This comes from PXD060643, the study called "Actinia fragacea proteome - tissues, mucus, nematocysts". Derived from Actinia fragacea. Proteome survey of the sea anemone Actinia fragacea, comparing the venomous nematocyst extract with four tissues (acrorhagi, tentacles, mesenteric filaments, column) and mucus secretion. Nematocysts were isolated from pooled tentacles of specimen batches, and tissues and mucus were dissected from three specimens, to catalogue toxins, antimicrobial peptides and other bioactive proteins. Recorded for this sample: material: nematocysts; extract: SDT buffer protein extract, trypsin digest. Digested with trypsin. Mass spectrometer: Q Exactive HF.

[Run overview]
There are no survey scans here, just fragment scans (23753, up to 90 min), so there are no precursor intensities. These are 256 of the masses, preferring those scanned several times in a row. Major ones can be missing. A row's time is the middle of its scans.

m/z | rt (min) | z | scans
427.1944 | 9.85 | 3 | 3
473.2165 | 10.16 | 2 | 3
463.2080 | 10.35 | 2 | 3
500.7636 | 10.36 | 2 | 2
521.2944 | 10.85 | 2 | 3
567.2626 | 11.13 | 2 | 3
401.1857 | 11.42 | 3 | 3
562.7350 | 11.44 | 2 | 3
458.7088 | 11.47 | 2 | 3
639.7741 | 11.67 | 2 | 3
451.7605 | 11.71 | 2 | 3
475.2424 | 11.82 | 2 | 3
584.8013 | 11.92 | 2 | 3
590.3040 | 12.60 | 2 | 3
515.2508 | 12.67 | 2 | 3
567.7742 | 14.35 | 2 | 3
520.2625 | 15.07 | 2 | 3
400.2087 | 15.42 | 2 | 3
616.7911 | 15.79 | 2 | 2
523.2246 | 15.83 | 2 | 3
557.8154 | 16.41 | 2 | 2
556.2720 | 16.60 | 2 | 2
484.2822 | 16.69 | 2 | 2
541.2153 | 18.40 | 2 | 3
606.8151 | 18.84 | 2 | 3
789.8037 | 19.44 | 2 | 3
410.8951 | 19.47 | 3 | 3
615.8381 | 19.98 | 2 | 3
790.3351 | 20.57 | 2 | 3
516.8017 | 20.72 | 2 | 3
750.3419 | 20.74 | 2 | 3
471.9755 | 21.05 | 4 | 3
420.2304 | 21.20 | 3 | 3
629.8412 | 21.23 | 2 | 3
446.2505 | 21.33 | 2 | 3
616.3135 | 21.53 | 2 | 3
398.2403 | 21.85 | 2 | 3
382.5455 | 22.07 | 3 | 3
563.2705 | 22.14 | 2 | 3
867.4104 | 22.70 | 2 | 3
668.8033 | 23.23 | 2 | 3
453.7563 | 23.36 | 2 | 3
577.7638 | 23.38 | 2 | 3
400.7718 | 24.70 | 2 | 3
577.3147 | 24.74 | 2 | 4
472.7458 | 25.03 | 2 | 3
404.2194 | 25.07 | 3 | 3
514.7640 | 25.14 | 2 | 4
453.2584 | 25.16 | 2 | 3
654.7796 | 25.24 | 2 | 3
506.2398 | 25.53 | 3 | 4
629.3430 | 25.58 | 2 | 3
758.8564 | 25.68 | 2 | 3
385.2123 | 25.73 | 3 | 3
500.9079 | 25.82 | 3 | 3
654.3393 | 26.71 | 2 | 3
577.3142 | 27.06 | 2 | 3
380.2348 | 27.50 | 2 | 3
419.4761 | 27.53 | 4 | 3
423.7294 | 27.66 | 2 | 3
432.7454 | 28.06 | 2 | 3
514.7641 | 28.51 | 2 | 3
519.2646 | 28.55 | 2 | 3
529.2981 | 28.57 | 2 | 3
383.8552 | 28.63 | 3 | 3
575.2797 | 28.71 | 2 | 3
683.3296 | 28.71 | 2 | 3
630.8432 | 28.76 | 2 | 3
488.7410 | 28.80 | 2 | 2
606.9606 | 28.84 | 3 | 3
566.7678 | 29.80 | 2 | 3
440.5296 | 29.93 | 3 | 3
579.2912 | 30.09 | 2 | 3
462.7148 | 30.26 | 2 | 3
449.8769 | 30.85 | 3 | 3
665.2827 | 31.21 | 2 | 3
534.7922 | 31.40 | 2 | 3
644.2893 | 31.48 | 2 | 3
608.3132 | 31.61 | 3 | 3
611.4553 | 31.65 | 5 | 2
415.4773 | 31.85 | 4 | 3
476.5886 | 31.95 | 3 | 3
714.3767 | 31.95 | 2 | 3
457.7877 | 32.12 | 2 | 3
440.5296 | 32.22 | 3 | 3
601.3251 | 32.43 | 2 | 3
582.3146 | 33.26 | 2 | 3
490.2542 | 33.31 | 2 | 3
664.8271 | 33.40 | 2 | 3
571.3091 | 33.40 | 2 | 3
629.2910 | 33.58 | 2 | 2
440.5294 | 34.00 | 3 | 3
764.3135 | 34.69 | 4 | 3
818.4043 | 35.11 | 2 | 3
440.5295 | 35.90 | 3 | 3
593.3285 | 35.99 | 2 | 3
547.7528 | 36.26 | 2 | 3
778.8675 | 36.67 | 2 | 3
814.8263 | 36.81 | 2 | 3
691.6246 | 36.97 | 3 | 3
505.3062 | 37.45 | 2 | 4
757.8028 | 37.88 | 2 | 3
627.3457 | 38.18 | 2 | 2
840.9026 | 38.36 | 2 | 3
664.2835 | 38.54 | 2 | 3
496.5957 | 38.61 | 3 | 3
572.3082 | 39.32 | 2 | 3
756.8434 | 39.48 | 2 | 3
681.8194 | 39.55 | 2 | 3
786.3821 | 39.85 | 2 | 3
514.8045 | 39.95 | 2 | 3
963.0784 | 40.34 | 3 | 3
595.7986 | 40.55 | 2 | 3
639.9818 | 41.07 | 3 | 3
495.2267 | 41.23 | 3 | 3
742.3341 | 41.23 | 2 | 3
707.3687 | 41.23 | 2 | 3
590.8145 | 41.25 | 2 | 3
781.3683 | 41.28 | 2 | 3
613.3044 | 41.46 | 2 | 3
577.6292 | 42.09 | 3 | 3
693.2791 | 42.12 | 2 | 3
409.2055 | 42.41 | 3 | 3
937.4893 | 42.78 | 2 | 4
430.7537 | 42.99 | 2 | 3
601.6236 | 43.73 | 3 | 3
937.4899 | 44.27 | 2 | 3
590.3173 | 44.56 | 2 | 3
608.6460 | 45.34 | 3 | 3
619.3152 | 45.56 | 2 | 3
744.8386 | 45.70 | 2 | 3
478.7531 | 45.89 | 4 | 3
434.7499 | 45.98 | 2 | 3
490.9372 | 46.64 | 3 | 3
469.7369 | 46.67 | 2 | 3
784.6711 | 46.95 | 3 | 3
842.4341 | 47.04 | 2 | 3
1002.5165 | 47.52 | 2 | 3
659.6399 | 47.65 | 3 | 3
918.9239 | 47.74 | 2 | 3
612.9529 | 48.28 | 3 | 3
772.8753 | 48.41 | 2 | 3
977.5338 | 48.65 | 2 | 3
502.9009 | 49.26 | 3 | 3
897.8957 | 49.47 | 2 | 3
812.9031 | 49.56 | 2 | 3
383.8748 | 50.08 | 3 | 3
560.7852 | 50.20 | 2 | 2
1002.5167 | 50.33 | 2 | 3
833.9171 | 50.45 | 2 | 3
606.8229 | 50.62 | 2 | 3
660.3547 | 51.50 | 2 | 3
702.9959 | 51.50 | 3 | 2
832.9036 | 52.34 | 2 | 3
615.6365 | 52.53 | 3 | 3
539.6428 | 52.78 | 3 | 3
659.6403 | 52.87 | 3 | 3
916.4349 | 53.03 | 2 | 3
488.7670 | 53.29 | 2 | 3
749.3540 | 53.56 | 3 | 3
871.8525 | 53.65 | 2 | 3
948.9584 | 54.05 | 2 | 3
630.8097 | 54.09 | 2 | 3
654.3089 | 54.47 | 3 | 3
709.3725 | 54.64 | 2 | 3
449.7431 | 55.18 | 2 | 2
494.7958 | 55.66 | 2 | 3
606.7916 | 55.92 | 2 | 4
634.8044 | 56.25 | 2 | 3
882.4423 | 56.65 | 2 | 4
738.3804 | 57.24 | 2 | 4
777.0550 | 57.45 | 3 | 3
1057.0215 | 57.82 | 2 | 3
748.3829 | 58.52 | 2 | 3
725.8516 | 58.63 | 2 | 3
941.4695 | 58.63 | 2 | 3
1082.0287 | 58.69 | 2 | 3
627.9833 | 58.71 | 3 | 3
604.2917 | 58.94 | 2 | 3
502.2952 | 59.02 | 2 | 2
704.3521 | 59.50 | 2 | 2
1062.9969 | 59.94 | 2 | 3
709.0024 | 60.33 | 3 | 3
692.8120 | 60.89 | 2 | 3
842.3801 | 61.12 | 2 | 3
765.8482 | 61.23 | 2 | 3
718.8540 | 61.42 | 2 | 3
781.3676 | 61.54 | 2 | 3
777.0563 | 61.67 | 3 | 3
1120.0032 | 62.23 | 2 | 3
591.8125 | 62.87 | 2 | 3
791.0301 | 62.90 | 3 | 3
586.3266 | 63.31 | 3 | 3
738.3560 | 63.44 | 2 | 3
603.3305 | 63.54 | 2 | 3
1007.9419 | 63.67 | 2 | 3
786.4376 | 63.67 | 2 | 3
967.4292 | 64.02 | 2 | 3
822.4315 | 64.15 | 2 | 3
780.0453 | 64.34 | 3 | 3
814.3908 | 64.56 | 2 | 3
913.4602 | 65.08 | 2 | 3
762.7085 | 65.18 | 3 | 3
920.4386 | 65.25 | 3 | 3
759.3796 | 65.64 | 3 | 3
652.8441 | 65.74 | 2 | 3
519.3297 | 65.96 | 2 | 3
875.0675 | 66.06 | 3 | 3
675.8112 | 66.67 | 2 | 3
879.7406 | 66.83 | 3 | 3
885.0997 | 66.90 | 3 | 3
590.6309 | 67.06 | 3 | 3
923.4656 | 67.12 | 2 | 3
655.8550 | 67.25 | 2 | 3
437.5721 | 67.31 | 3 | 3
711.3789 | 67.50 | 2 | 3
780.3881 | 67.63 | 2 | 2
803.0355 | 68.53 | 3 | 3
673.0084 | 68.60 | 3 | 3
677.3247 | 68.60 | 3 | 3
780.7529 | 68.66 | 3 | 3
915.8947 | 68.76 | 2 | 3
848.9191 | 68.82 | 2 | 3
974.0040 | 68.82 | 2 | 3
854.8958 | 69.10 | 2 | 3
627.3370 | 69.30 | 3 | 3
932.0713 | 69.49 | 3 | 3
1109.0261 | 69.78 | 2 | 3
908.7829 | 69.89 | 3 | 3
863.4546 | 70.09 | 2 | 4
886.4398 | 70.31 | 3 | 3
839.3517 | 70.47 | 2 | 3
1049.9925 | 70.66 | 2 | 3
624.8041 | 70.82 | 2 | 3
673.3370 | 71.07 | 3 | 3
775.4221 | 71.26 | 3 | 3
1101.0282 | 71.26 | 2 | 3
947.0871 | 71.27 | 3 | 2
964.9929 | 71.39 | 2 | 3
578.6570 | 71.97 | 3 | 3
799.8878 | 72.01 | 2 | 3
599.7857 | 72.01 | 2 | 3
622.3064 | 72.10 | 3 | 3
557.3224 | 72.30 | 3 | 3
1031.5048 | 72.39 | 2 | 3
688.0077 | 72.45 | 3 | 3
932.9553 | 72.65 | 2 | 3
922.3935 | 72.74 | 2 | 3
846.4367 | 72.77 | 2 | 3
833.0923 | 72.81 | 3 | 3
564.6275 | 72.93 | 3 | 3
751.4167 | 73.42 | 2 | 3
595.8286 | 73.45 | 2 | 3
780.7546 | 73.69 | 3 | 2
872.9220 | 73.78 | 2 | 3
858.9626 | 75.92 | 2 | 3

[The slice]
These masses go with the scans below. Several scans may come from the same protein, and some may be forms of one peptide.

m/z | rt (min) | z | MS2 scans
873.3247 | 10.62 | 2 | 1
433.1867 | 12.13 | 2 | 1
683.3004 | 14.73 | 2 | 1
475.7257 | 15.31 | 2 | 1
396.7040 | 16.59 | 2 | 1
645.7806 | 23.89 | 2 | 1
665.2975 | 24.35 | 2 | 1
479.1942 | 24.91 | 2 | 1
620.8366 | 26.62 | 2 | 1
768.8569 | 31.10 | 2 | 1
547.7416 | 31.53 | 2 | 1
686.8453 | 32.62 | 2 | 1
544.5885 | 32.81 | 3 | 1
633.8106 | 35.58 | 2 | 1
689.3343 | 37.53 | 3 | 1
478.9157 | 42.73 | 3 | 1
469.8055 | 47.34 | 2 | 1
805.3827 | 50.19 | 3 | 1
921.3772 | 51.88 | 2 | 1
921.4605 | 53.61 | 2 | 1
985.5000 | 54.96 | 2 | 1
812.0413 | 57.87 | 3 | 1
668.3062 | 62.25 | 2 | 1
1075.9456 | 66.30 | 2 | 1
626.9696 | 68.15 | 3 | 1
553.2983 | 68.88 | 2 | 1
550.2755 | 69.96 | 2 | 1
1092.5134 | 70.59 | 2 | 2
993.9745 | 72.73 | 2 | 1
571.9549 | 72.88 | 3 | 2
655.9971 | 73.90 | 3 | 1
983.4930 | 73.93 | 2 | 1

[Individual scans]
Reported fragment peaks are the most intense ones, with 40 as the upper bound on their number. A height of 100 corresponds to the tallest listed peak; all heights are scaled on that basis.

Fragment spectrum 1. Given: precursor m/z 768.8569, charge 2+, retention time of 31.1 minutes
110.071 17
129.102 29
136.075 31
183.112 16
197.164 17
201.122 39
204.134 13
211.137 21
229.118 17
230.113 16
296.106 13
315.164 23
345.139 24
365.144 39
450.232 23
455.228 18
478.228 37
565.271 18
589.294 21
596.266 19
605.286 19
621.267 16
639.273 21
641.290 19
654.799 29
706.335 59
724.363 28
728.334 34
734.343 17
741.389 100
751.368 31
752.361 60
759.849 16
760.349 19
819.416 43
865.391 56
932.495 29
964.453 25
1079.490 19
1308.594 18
First choice: EVTQDVHYENFR
Confidence in the match: confident, 99%
Matched peaks:
m/z 865.391: y6
m/z 201.122: a2
m/z 728.334: y5
m/z 136.075: Y immonium
m/z 654.799: y10++
m/z 964.453: y7
m/z 345.139: int(TQD)
m/z 1079.490: y8
m/z 760.349: precursor-NH3++
m/z 1308.594: y10
m/z 565.271: y4
m/z 229.118: b2
m/z 110.071: H immonium
m/z 759.849: precursor-H2O++

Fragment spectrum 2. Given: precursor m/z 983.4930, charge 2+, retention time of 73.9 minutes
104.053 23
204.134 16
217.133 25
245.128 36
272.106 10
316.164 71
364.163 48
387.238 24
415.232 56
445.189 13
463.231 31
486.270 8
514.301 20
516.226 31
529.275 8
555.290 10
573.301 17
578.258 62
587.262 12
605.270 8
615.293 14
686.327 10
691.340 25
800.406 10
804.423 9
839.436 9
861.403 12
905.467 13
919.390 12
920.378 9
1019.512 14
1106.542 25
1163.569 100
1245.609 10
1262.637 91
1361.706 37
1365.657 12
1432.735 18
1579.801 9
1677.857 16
First choice: ASMPFAVVGSNTLIDVC(cam)GK
Confidence in the match: confident, 99%
Matched peaks:
m/z 1163.569: y11
m/z 1262.637: y12
m/z 316.164: int(PFA)
m/z 578.258: y5
m/z 415.232: int(PFAV)
m/z 364.163: y3
m/z 1361.706: y13
m/z 245.128: int(PF)
m/z 463.231: y4
m/z 516.226: b5-H2O
m/z 1106.542: y10
m/z 217.133: int(PF-CO)
m/z 691.340: y6
m/z 104.053: M immonium
m/z 514.301: int(PFAVV)
m/z 1432.735: y14
m/z 204.134: y2
m/z 1019.512: y9
m/z 905.467: y8
m/z 587.262: b6-H2O
m/z 686.327: b7-H2O
m/z 272.106: b3-H2O
m/z 1245.609: y12-NH3
m/z 1579.801: y15
m/z 804.423: y7
m/z 605.270: b6

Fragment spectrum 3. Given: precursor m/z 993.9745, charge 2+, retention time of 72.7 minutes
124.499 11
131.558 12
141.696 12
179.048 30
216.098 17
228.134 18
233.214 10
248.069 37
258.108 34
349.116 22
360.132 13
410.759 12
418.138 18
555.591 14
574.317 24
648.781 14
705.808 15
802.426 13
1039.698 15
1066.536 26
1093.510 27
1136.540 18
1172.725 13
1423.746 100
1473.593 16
First choice: SC(cam)TSQPLFTYLDNEIAK
Confidence in the match: fairly confident, 90%
Matched peaks:
m/z 1423.746: y12
m/z 248.069: b2
m/z 1066.536: y9
m/z 574.317: y5
m/z 349.116: b3
m/z 418.138: b4-H2O
m/z 216.098: int(SQ)
m/z 802.426: y7

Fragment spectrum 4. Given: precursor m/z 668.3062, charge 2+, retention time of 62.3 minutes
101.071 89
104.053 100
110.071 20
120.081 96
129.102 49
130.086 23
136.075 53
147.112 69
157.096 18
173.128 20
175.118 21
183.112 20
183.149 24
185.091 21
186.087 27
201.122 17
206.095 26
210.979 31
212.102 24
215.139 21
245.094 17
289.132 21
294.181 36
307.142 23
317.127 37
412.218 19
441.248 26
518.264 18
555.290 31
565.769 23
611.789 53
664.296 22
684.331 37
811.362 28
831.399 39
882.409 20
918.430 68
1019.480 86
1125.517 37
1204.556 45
First choice: MGQTSFENFFK
Confidence in the match: confident, 99%
Matched peaks:
m/z 104.053: M immonium
m/z 120.081: F immonium
m/z 101.071: Q immonium
m/z 1019.480: y8
m/z 147.112: y1
m/z 918.430: y7
m/z 129.102: y1-H2O
m/z 1204.556: y10
m/z 831.399: y6
m/z 317.127: b3
m/z 684.331: y5
m/z 294.181: y2
m/z 555.290: y4
m/z 186.087: int(GQ)
m/z 441.248: y3
m/z 130.086: y1-NH3
m/z 289.132: a3
Likely co-fragmented peptide: IPSNLFDELC(cam)K (2+), giving y2 307.142, b4 412.218, y5 664.296, y6 811.362, y9 1125.517

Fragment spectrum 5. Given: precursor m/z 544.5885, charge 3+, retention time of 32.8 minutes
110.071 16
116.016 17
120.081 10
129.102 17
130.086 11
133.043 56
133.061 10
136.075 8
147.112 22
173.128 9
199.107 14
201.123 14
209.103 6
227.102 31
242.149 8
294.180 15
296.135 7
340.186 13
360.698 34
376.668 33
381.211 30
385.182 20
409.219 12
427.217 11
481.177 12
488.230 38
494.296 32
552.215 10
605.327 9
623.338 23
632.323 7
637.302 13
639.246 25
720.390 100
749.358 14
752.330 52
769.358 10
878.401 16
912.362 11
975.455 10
First choice: LSAHGGNDC(cam)PELSFK
Confidence in the match: confident, 99%
Matched peaks:
m/z 720.390: y6
m/z 133.043: C(cam) immonium
m/z 752.330: b8
m/z 360.698: y6++
m/z 376.668: b8++
m/z 494.296: y4
m/z 227.102: int(PE)
m/z 381.211: y3
m/z 623.338: y5
m/z 147.112: y1
m/z 129.102: y1-H2O
m/z 110.071: H immonium
m/z 294.180: y2
m/z 199.107: int(PE-CO)
m/z 201.123: b2
m/z 637.302: b7
m/z 340.186: int(PEL)
m/z 409.219: b4
m/z 912.362: b9
m/z 427.217: int(PELS)
m/z 130.086: y1-NH3
m/z 120.081: F immonium
m/z 605.327: y5-H2O
m/z 173.128: a2
m/z 296.135: int(SAH)
m/z 209.103: int(AH)

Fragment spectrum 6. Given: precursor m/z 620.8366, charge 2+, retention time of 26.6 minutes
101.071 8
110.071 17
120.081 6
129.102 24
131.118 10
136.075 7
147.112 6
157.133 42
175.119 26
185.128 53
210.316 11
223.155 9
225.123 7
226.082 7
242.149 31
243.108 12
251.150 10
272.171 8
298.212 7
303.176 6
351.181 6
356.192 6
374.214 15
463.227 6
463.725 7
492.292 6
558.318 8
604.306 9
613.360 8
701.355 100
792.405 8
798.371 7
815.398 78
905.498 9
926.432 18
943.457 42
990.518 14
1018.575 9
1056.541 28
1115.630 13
First choice: AIIQNPTEAQR
Confidence in the match: confident, 99%
Matched peaks:
m/z 701.355: y6
m/z 815.398: y7
m/z 185.128: b2
m/z 943.457: y8
m/z 157.133: a2
m/z 242.149: int(IQ)
m/z 1056.541: y9
m/z 175.119: y1
m/z 926.432: y8-NH3
m/z 374.214: y3
m/z 243.108: int(QN)
m/z 604.306: y5
m/z 101.071: Q immonium
m/z 298.212: b3
m/z 798.371: y7-NH3
m/z 463.725: y8-H2O++ isotope
m/z 463.227: y8-H2O++
m/z 356.192: int(IQN)
m/z 303.176: y2
m/z 351.181: y6++

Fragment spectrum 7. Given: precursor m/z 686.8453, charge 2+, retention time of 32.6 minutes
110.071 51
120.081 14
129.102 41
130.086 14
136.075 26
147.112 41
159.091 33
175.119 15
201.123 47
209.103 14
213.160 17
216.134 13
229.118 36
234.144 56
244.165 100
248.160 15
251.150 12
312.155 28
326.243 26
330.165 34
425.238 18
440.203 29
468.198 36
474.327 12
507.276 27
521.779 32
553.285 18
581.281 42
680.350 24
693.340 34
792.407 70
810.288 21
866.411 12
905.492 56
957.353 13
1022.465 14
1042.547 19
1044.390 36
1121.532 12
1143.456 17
First choice: GSWHLVADSSVSK
Confidence in the match: confident, 99%
Matched peaks:
m/z 792.407: y8
m/z 905.492: y9
m/z 234.144: y2
m/z 110.071: H immonium
m/z 581.281: b5
m/z 129.102: y1-H2O
m/z 147.112: y1
m/z 468.198: b4
m/z 693.340: y7
m/z 159.091: W immonium
m/z 521.779: y10++
m/z 440.203: a4
m/z 507.276: y5
m/z 680.350: b6
m/z 1042.547: y10
m/z 553.285: a5
m/z 213.160: int(LV)
m/z 1022.465: b10-H2O
m/z 130.086: y1-NH3
m/z 216.134: y2-H2O
m/z 251.150: int(HL)
m/z 1121.532: b11-H2O
m/z 866.411: b8

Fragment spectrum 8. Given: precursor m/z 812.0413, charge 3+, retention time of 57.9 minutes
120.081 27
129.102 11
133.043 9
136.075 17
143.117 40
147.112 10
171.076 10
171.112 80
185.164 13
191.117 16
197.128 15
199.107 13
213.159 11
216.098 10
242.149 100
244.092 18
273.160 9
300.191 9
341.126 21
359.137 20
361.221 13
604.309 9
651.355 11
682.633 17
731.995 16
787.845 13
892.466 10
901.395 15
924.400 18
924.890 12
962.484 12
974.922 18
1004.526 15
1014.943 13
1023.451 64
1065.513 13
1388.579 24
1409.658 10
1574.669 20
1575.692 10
First choice: GIAFPTC(cam)ISVNNC(cam)VC(cam)HC(cam)SPLK
Confidence in the match: confident, 99%
Matched peaks:
m/z 242.149: b3
m/z 171.112: b2
m/z 1023.451: y17++
m/z 143.117: a2
m/z 120.081: F immonium
m/z 1388.579: y11
m/z 341.126: int(PTC(cam)-H2O)
m/z 359.137: int(PTC(cam))
m/z 1574.669: y13
m/z 924.400: y15++
m/z 974.922: y16++
m/z 901.395: y7
m/z 199.107: int(PT)
m/z 1014.943: y17-NH3++
m/z 787.845: y13++
m/z 129.102: y1-H2O
m/z 147.112: y1
m/z 604.309: y5
m/z 300.191: int(ISV)
m/z 133.043: C(cam) immonium

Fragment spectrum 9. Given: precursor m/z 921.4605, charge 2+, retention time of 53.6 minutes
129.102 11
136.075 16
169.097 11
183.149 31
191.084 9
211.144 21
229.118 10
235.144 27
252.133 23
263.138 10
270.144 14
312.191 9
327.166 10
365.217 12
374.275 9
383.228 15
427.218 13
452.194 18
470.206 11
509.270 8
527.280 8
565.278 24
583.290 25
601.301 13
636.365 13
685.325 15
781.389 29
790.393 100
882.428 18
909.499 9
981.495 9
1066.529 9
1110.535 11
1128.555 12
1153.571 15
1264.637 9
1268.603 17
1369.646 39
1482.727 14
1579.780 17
First choice: no peptide assigned

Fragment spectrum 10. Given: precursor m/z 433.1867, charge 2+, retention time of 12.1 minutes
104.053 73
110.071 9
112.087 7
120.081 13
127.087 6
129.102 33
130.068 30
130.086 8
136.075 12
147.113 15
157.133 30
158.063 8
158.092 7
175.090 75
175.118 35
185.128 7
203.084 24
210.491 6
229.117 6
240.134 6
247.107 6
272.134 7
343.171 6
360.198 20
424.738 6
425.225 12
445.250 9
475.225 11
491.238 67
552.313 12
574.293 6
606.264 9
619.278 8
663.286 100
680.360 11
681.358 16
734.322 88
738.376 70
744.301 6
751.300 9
First choice: MAGDMANR
Confidence in the match: confident, 99%
Matched peaks:
m/z 663.286: y6
m/z 734.322: y7
m/z 175.090: a2
m/z 104.053: M immonium
m/z 491.238: y4
m/z 175.118: y1
m/z 203.084: b2
m/z 360.198: y3
m/z 606.264: y5
m/z 158.092: y1-NH3
m/z 272.134: y2-NH3
m/z 112.087: R-NH3 immonium
m/z 343.171: y3-NH3

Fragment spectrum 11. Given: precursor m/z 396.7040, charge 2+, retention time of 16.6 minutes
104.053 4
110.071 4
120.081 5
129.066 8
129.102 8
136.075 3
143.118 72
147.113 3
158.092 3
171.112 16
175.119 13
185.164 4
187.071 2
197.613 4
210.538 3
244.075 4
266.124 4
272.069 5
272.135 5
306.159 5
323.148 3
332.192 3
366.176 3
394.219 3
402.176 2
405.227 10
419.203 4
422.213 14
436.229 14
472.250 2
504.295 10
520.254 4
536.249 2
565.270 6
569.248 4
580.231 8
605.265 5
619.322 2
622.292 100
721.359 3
First choice: AVGEFNR
Confidence in the match: confident, 99%
Matched peaks:
m/z 622.292: y5
m/z 143.118: a2
m/z 171.112: b2
m/z 436.229: y3
m/z 175.119: y1
m/z 565.270: y4
m/z 605.265: y5-NH3
m/z 120.081: F immonium
m/z 272.135: y2-NH3
m/z 419.203: y3-NH3
m/z 158.092: y1-NH3
m/z 721.359: y6
m/z 187.071: int(GE)

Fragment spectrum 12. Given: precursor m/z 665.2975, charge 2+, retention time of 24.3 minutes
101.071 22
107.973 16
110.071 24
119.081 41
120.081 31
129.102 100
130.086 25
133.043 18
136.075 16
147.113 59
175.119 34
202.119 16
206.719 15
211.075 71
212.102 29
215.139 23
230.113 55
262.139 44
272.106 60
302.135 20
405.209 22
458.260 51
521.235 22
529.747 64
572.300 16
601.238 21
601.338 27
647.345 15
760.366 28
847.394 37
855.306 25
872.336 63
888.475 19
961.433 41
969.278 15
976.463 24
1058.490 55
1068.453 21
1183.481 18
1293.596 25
First choice: C(pyrocam)KPNSGMNPVDK
Confidence in the match: leaning, 75%
Matched peaks:
m/z 129.102: y1-H2O
m/z 529.747: y10++
m/z 872.336: b8
m/z 272.106: b2
m/z 147.113: y1
m/z 1058.490: y10
m/z 458.260: y4
m/z 262.139: y2
m/z 961.433: y9
m/z 847.394: y8
m/z 212.102: int(PN)
m/z 760.366: y7
m/z 855.306: b8-NH3
m/z 130.086: y1-NH3
m/z 521.235: y10-NH3++
m/z 1068.453: b10
m/z 601.238: int(PNSGMN)
m/z 1183.481: b11
m/z 572.300: y5

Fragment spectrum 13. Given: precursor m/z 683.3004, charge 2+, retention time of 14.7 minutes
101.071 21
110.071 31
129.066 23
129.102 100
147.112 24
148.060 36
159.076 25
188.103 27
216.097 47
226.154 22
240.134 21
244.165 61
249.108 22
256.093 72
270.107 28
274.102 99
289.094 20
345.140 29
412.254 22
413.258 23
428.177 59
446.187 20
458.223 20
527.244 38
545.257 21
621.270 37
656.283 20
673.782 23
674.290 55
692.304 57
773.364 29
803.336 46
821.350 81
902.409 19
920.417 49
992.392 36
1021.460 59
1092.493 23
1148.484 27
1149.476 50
First choice: ASDATVEAKEDTE
Confidence in the match: fairly confident, 90%
Matched peaks:
m/z 274.102: b3
m/z 821.350: y7
m/z 256.093: b3-H2O
m/z 428.177: b5-H2O
m/z 1021.460: y9
m/z 692.304: y6
m/z 674.290: b7
m/z 920.417: y8
m/z 803.336: y7-H2O
m/z 527.244: b6-H2O
m/z 621.270: y5
m/z 148.060: y1
m/z 345.140: b4
m/z 159.076: b2
m/z 1092.493: y10
m/z 249.108: y2
m/z 545.257: b6
m/z 656.283: b7-H2O
m/z 446.187: b5
m/z 458.223: int(EAKE)
m/z 902.409: y8-H2O

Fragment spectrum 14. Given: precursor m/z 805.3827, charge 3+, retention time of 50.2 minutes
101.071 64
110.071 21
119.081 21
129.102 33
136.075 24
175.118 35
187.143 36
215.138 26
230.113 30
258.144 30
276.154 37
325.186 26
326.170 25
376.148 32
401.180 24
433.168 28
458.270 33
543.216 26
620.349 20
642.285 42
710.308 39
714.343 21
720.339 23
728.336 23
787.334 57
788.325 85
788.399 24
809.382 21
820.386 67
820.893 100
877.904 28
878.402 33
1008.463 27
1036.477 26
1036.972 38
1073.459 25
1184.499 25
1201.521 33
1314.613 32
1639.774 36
First choice: ITQGPYDPDLIQSEHSIEDEK
Confidence in the match: confident, 99%
Matched peaks:
m/z 820.893: y14++ isotope
m/z 820.386: y14++
m/z 101.071: Q immonium
m/z 1036.972: y18++ isotope
m/z 276.154: y2
m/z 187.143: a2
m/z 1639.774: y14
m/z 878.402: y15++ isotope
m/z 1201.521: y10
m/z 129.102: y1-H2O
m/z 1314.613: y11
m/z 376.148: int(PYD)
m/z 258.144: y2-H2O
m/z 433.168: int(GPYD)
m/z 877.904: y15++
m/z 215.138: b2
m/z 325.186: b3-H2O
m/z 1036.477: y18++
m/z 1184.499: y10-NH3
m/z 1073.459: y9
m/z 326.170: b3-NH3
m/z 136.075: Y immonium
m/z 720.339: y6
m/z 714.343: y12++
m/z 110.071: H immonium

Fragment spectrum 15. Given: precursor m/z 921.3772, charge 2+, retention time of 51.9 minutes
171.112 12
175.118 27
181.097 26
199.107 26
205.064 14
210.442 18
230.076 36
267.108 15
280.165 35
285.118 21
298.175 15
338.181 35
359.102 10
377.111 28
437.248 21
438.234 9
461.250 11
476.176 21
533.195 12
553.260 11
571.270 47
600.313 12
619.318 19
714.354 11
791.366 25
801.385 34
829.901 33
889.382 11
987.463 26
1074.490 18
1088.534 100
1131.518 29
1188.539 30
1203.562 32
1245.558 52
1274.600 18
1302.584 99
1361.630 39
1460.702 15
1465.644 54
First choice: GDGM(ox)YGGGGSWSNYVYR
Confidence in the match: confident, 99%
Matched peaks:
m/z 1302.584: y12
m/z 1465.644: y13
m/z 1245.558: y11
m/z 230.076: b3
m/z 338.181: y2
m/z 801.385: y6
m/z 1188.539: y10
m/z 1131.518: y9
m/z 377.111: b4
m/z 175.118: y1
m/z 987.463: y7
m/z 476.176: b5-CH4SO
m/z 437.248: y3
m/z 1074.490: y8
m/z 205.064: int(GM(ox))
m/z 533.195: b6-CH4SO
m/z 600.313: y4
m/z 714.354: y5
m/z 889.382: precursor-CH4SO++
m/z 359.102: b4-H2O

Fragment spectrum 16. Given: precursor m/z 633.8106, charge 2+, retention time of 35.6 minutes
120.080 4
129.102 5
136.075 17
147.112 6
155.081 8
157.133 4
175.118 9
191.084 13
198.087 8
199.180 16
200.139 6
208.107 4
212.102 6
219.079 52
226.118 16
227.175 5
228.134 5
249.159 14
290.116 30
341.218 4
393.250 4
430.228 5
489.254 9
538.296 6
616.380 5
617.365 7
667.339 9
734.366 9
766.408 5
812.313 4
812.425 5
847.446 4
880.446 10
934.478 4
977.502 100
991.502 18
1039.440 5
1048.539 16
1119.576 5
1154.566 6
First choice: M(ox)AAPNVETYVR
Confidence in the match: confident, 99%
Matched peaks:
m/z 977.502: y8
m/z 219.079: b2
m/z 290.116: b3
m/z 136.075: Y immonium
m/z 226.118: b3-CH4SO
m/z 1048.539: y9
m/z 191.084: a2
m/z 880.446: y7
m/z 489.254: y8++
m/z 667.339: y5
m/z 175.118: y1
m/z 155.081: b2-CH4SO
m/z 212.102: int(PN)
m/z 538.296: y4
m/z 766.408: y6
m/z 1119.576: y10
Likely co-fragmented peptide: IYGSLGNTDSIK (2+), giving y1 147.112, y7 734.366, y8 847.446, y9 934.478, y10 991.502, y11 1154.566

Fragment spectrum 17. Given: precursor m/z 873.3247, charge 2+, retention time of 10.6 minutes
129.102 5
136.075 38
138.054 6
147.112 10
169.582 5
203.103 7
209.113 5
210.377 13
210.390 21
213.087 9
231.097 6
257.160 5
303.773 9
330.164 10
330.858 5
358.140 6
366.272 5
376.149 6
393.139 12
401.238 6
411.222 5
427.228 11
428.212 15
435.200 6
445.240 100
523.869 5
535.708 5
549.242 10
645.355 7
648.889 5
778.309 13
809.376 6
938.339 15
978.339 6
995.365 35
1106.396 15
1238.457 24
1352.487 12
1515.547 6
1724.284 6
First choice: ETYNDQGC(cam)NDNC(cam)QK
Confidence in the match: confident, 99%
Matched peaks:
m/z 136.075: Y immonium
m/z 995.365: y8
m/z 1238.457: y10
m/z 1106.396: y9-NH3
m/z 938.339: y7
m/z 778.309: y6
m/z 1352.487: y11
m/z 393.139: int(YND)
m/z 549.242: y4
m/z 147.112: y1
m/z 213.087: b2-H2O
m/z 203.103: a2
m/z 978.339: y8-NH3
m/z 376.149: b3-H2O
m/z 435.200: y3
m/z 231.097: b2
m/z 1515.547: y12
m/z 129.102: y1-H2O
m/z 257.160: y2-H2O

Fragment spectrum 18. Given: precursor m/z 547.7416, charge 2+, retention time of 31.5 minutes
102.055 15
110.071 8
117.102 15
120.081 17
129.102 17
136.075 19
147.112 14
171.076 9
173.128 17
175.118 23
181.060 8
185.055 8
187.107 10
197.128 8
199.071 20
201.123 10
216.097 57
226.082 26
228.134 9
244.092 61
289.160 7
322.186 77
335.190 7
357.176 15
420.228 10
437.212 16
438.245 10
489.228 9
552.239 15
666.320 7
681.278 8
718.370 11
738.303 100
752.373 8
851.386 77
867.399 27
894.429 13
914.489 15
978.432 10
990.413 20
First choice: NELGEDDFR
Confidence in the match: confident, 99%
Matched peaks:
m/z 738.303: y6
m/z 851.386: y7
m/z 322.186: y2
m/z 244.092: b2
m/z 216.097: a2
m/z 226.082: b2-H2O
m/z 175.118: y1
m/z 120.081: F immonium
m/z 437.212: y3
m/z 102.055: E immonium
m/z 552.239: y4
m/z 357.176: b3
m/z 681.278: y5

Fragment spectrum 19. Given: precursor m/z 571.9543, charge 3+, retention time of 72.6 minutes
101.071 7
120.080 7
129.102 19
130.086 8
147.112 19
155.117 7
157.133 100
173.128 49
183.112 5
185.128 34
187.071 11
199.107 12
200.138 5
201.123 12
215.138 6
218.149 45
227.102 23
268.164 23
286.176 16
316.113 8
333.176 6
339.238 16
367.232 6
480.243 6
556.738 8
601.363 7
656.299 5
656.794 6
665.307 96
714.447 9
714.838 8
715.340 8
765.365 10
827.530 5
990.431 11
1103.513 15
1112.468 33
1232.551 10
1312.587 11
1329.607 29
First choice: not identified

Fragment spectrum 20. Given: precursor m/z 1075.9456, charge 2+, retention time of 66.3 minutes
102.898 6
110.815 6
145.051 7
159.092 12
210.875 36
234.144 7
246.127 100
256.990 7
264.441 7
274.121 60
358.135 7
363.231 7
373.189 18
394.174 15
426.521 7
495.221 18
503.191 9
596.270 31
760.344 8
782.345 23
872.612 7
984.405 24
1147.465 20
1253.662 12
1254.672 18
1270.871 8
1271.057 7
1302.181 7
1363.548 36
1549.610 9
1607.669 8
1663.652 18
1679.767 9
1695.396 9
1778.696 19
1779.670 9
First choice: C(cam)IVDGGWSEYSDWTTC(cam)SK
Confidence in the match: confident, 99%
Matched peaks:
m/z 246.127: a2
m/z 274.121: b2
m/z 1363.548: y11
m/z 596.270: y5
m/z 984.405: y8
m/z 782.345: y6
m/z 1147.465: y9
m/z 1778.696: y15
m/z 1663.652: y14
m/z 495.221: y4
m/z 373.189: b3
m/z 394.174: y3
m/z 159.092: W immonium
m/z 1549.610: y12
m/z 234.144: y2

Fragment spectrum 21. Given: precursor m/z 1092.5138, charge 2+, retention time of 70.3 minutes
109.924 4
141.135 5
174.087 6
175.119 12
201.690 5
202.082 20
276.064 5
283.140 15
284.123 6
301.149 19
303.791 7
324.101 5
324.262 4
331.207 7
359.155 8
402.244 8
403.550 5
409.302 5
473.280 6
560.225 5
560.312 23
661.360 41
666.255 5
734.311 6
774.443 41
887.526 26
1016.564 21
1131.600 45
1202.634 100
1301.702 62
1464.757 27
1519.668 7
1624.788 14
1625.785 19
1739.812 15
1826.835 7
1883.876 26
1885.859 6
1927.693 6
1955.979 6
First choice: NSVGSDC(cam)YVADEIITSAAGVR
Confidence in the match: confident, 99%
Matched peaks:
m/z 1202.634: y12
m/z 1301.702: y13
m/z 1131.600: y11
m/z 774.443: y8
m/z 661.360: y7
m/z 1464.757: y14
m/z 1883.876: y18
m/z 887.526: y9
m/z 560.312: y6
m/z 1016.564: y10
m/z 202.082: b2
m/z 1625.785: y15 isotope
m/z 301.149: b3
m/z 283.140: b3-H2O
m/z 1739.812: y16
m/z 1624.788: y15
m/z 175.119: y1
m/z 402.244: y4
m/z 359.155: int(VGSD)
m/z 331.207: y3
m/z 1826.835: y17
m/z 174.087: a2
m/z 473.280: y5
m/z 284.123: b3-NH3
m/z 276.064: int(DC(cam))
m/z 560.225: b6
m/z 324.101: int(C(cam)Y)

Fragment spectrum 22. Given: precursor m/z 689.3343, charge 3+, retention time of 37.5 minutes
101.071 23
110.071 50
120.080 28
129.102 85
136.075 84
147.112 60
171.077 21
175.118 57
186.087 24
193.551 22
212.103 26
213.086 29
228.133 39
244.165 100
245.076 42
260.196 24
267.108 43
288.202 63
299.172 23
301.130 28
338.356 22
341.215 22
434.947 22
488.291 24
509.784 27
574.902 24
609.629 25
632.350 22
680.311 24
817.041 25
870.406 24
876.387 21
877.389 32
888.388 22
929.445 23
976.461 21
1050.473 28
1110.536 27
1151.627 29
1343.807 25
First choice: unknown

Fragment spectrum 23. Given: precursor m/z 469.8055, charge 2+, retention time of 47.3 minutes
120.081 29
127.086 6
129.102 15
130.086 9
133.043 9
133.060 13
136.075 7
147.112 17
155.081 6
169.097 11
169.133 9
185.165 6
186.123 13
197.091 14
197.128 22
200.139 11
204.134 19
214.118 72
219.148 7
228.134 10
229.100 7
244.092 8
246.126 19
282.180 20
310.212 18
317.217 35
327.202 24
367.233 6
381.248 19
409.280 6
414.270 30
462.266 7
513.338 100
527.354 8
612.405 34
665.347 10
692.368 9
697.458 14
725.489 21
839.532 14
First choice: VNIVPVIGK
Confidence in the match: confident, 99%
Matched peaks:
m/z 513.338: y5
m/z 214.118: b2
m/z 317.217: y3
m/z 612.405: y6
m/z 327.202: b3
m/z 197.128: int(VP)
m/z 725.489: y7
m/z 204.134: y2
m/z 310.212: int(IVP)
m/z 147.112: y1
m/z 129.102: y1-H2O
m/z 839.532: y8
m/z 197.091: b2-NH3
m/z 186.123: a2
m/z 200.139: int(NI-CO)
m/z 228.134: int(NI)
m/z 169.133: int(VP-CO)
m/z 130.086: y1-NH3
m/z 409.280: int(IVPV)
m/z 367.233: int(PVIG)

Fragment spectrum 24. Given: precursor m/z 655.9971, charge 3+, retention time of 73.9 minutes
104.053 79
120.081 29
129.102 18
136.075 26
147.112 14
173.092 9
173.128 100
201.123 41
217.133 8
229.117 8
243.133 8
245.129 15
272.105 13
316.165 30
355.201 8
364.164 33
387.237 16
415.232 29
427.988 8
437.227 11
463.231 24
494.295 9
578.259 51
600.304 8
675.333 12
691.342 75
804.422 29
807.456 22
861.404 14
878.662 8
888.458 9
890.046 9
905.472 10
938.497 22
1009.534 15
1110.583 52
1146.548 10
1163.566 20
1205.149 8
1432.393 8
The same neutral mass as scan 2, in a different charge state and at about the same time. The peaks in common include scan 2's y3, y4, y5, y6, y7, y8 and y11.
First choice: ASMPFAVVGSNTLIDVC(cam)GK
Confidence in the match: fairly confident, 90%
Matched peaks:
m/z 104.053: M immonium
m/z 691.342: y6
m/z 578.259: y5
m/z 201.123: int(ID-CO)
m/z 364.164: y3
m/z 316.165: int(PFA)
m/z 120.081: F immonium
m/z 804.422: y7
m/z 415.232: int(PFAV)
m/z 463.231: y4
m/z 1163.566: y11
m/z 129.102: y1-H2O
m/z 245.129: int(PF)
m/z 147.112: y1
m/z 272.105: b3-H2O
m/z 905.472: y8
m/z 1146.548: y11-NH3
m/z 217.133: int(PF-CO)
m/z 229.117: int(ID)

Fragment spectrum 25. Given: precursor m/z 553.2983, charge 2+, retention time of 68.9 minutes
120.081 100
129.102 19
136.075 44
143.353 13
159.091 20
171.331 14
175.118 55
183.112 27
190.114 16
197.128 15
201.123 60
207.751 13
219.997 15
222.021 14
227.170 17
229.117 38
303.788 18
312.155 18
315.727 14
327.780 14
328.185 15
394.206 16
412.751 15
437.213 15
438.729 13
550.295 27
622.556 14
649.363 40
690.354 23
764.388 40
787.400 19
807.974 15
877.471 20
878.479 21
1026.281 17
First choice: EVLDVLFDR
Confidence in the match: confident, 99%
Matched peaks:
m/z 120.081: F immonium
m/z 201.123: a2
m/z 175.118: y1
m/z 649.363: y5
m/z 764.388: y6
m/z 229.117: b2
m/z 550.295: y4
m/z 878.479: y7 isotope
m/z 877.471: y7
m/z 437.213: y3
m/z 328.185: int(VLD)

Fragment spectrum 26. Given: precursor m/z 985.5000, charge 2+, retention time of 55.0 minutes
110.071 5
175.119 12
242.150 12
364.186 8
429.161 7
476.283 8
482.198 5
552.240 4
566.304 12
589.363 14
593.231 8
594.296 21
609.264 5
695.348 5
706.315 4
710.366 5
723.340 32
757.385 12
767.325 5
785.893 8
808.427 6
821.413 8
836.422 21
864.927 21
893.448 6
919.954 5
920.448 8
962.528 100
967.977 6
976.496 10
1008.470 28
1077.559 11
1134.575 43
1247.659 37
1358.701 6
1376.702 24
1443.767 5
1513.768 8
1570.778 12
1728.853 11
First choice: unassigned

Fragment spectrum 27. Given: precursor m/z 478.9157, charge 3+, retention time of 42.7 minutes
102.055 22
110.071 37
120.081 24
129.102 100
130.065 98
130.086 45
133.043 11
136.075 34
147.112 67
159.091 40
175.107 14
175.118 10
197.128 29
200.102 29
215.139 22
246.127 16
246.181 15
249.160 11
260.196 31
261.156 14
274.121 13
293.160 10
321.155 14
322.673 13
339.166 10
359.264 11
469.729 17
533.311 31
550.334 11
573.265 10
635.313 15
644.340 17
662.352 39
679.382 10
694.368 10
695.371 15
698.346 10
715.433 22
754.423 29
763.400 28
First choice: VKEEWTEC(cam)ILK
Confidence in the match: confident, 99%
Matched peaks:
m/z 129.102: y1-H2O
m/z 147.112: y1
m/z 130.086: y1-NH3
m/z 159.091: W immonium
m/z 662.352: y5
m/z 260.196: y2
m/z 533.311: y4
m/z 763.400: y6
m/z 102.055: E immonium
m/z 644.340: y5-H2O
m/z 322.673: y5-H2O++
m/z 133.043: C(cam) immonium
m/z 573.265: int(KEEW)

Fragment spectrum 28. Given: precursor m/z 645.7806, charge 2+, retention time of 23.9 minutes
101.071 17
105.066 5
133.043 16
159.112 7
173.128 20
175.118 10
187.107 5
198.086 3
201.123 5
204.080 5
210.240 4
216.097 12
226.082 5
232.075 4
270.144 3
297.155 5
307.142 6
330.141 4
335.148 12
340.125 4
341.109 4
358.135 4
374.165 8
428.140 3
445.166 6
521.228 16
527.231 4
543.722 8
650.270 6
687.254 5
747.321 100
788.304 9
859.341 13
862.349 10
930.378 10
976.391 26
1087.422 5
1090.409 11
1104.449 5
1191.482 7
First choice: unassigned

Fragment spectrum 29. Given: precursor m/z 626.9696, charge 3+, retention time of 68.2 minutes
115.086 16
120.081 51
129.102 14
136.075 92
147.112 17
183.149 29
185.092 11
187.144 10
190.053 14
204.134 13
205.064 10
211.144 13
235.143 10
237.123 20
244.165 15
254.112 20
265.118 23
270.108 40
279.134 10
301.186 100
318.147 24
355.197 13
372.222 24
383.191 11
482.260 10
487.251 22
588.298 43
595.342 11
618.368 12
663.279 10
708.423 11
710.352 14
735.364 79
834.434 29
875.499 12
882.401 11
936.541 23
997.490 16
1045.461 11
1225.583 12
First choice: GN(deam)PLPSSPMYVFTDAPGK
Confidence in the match: fairly confident, 95%
Matched peaks:
m/z 301.186: y3
m/z 136.075: Y immonium
m/z 735.364: y7
m/z 120.081: F immonium
m/z 588.298: y6
m/z 270.108: b3
m/z 183.149: int(PL-CO)
m/z 834.434: y8
m/z 372.222: y4
m/z 487.251: y5
m/z 147.112: y1
m/z 997.490: y9
m/z 129.102: y1-H2O
m/z 204.134: y2
m/z 211.144: int(PL)
m/z 355.197: y4-NH3
m/z 1225.583: y11
m/z 185.092: int(PS)
m/z 383.191: b4
m/z 882.401: b9
m/z 1045.461: b10
m/z 482.260: int(PLPSS)
m/z 663.279: int(PSSPMY)

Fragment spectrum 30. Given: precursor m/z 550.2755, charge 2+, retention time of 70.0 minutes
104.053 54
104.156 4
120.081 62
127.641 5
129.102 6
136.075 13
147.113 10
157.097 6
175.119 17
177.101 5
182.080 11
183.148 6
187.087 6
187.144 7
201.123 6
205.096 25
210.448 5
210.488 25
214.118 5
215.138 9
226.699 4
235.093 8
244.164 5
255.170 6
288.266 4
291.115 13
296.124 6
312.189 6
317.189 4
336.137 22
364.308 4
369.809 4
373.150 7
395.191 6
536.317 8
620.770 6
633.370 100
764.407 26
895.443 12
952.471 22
First choice: FGMMPFTLR
Confidence in the match: confident, 99%
Matched peaks:
m/z 633.370: y5
m/z 120.081: F immonium
m/z 104.053: M immonium
m/z 764.407: y6
m/z 205.096: b2
m/z 336.137: b3
m/z 952.471: y8
m/z 175.119: y1
m/z 895.443: y7
m/z 215.138: int(TL)
m/z 536.317: y4
m/z 187.144: int(TL-CO)
m/z 187.087: b2-H2O
m/z 177.101: a2
m/z 317.189: y5++

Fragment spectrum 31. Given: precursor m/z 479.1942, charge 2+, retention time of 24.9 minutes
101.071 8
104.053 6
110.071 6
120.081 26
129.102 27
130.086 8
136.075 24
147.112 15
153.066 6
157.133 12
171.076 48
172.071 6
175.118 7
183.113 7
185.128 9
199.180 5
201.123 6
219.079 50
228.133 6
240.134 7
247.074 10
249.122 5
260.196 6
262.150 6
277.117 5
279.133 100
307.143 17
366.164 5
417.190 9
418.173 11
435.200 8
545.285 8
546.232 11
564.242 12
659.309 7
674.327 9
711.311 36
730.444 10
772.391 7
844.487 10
First choice: DMFEQC(cam)K
Confidence in the match: confident, 99%
Matched peaks:
m/z 219.079: a2
m/z 711.311: y5
m/z 129.102: y1-H2O
m/z 120.081: F immonium
m/z 307.143: y2
m/z 147.112: y1
m/z 564.242: y4
m/z 418.173: y3-NH3
m/z 546.232: y4-H2O
m/z 247.074: b2
m/z 417.190: y3-H2O
m/z 101.071: Q immonium
m/z 130.086: y1-NH3
m/z 435.200: y3
m/z 104.053: M immonium

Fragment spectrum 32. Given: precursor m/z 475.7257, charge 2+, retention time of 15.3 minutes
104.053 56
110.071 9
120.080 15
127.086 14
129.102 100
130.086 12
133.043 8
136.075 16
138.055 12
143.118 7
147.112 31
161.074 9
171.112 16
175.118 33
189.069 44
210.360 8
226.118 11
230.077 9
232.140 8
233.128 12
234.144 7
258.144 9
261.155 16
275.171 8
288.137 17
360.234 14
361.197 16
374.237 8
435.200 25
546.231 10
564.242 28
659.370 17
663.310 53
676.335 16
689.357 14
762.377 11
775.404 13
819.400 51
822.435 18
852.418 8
First choice: MGVVEC(cam)QK
Confidence in the match: confident, 99%
Matched peaks:
m/z 129.102: y1-H2O
m/z 104.053: M immonium
m/z 663.310: y5
m/z 819.400: y7
m/z 189.069: b2
m/z 147.112: y1
m/z 564.242: y4
m/z 435.200: y3
m/z 288.137: b3
m/z 130.086: y1-NH3
m/z 762.377: y6
m/z 546.231: y4-H2O
m/z 161.074: a2
m/z 258.144: y2-NH3
m/z 275.171: y2
m/z 133.043: C(cam) immonium

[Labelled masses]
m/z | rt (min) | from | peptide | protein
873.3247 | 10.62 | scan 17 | ETYNDQGC(cam)NDNC(cam)QK | Hemicentin-1-like (A0A6P8I0R0)
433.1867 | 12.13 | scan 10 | MAGDMANR | Proliferation-associated protein 2G4-like (A0A6P8HDR9)
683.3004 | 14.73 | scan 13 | ASDATVEAKEDTE | Proliferation-associated protein 2G4-like (A0A6P8HDR9)
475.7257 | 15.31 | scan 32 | MGVVEC(cam)QK | Proliferation-associated protein 2G4-like (A0A6P8HDR9)
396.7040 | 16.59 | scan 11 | AVGEFNR | Hemicentin-1-like (A0A6P8I0R0)
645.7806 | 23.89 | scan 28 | no label | -
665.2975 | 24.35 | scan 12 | C(pyrocam)KPNSGMNPVDK (uncertain) | Endothelin-converting enzyme 1-like (A0A6P8IRK2), if the peptide is right
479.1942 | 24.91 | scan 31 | DMFEQC(cam)K | Hemicentin-1-like (A0A6P8I0R0)
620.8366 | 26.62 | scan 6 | AIIQNPTEAQR | Proliferation-associated protein 2G4-like (A0A6P8HDR9)
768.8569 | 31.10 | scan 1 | EVTQDVHYENFR | Septin (A0A6P8HII8)
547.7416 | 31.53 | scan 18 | NELGEDDFR | Hemicentin-1-like (A0A6P8I0R0)
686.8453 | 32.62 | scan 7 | GSWHLVADSSVSK | Hemicentin-1-like (A0A6P8I0R0)
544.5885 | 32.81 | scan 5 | LSAHGGNDC(cam)PELSFK | Hemicentin-1-like (A0A6P8I0R0)
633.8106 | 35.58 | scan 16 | M(ox)AAPNVETYVR | Aminopeptidase W07G4.4 (A0A6P8IMG4)
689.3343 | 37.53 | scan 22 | no label | -
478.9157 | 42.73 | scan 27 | VKEEWTEC(cam)ILK | Hemicentin-1-like (A0A6P8I0R0)
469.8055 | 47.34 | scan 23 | VNIVPVIGK | Septin (A0A6P8HII8)
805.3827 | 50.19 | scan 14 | ITQGPYDPDLIQSEHSIEDEK | Proliferation-associated protein 2G4-like (A0A6P8HDR9)
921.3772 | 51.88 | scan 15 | GDGM(ox)YGGGGSWSNYVYR | Hemicentin-1-like (A0A6P8I0R0)
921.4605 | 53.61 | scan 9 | no label | -
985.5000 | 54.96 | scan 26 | no label | -
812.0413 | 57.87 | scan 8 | GIAFPTC(cam)ISVNNC(cam)VC(cam)HC(cam)SPLK | Proliferation-associated protein 2G4-like (A0A6P8HDR9)
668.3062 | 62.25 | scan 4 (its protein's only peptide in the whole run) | MGQTSFENFFK | Uncharacterized protein LOC116292500 (A0A6P8HL91) (rests on one peptide)
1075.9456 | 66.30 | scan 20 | C(cam)IVDGGWSEYSDWTTC(cam)SK | Hemicentin-1-like (A0A6P8I0R0)
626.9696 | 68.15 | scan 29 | GN(deam)PLPSSPMYVFTDAPGK | Hemicentin-1-like (A0A6P8I0R0)
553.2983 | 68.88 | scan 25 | EVLDVLFDR | Endothelin-converting enzyme 1-like (A0A6P8IRK2)
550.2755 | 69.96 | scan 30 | FGMMPFTLR | Proliferation-associated protein 2G4-like (A0A6P8HDR9)
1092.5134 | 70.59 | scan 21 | NSVGSDC(cam)YVADEIITSAAGVR | Aminopeptidase W07G4.4 (A0A6P8IMG4)
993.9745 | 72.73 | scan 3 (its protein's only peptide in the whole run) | SC(cam)TSQPLFTYLDNEIAK | Gamma-soluble NSF attachment protein (A0A6P8IBZ8) (rests on one peptide)
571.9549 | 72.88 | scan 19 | no label | -
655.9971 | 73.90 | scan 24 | ASMPFAVVGSNTLIDVC(cam)GK | Septin (A0A6P8HII8)
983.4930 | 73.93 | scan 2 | ASMPFAVVGSNTLIDVC(cam)GK | Septin (A0A6P8HII8)

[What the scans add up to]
- Scans 1, 2, 23 and 24: 3 peptides of Septin (LOC116289656, A0A6P8HII8, Actinia tenebrosa). These scans cover residues 178-186, 236-254 and 292-303 of its 364 residues.
- Scans 5, 7, 11, 15, 17, 18, 20, 27, 29 and 31: 10 peptides of Hemicentin-1-like (LOC116297261, A0A6P8I0R0, Actinia tenebrosa). These scans cover residues 54-60, 87-128, 167-184, 552-560, 637-651, 660-684 and 833-845 of its 1064 residues.
- Scans 6, 8, 10, 13, 14, 30 and 32: 7 peptides of Proliferation-associated protein 2G4-like (LOC116288113, A0A6P8HDR9, Actinia tenebrosa). These scans cover residues 64-71, 114-134, 241-251, 313-321, 331-338, 373-393 and 418-430 of its 430 residues.
- Scans 16 and 21: 2 peptides of Aminopeptidase W07G4.4 (LOC116302420, A0A6P8IMG4, Actinia tenebrosa). These scans cover residues 189-199 and 318-338 of its 514 residues.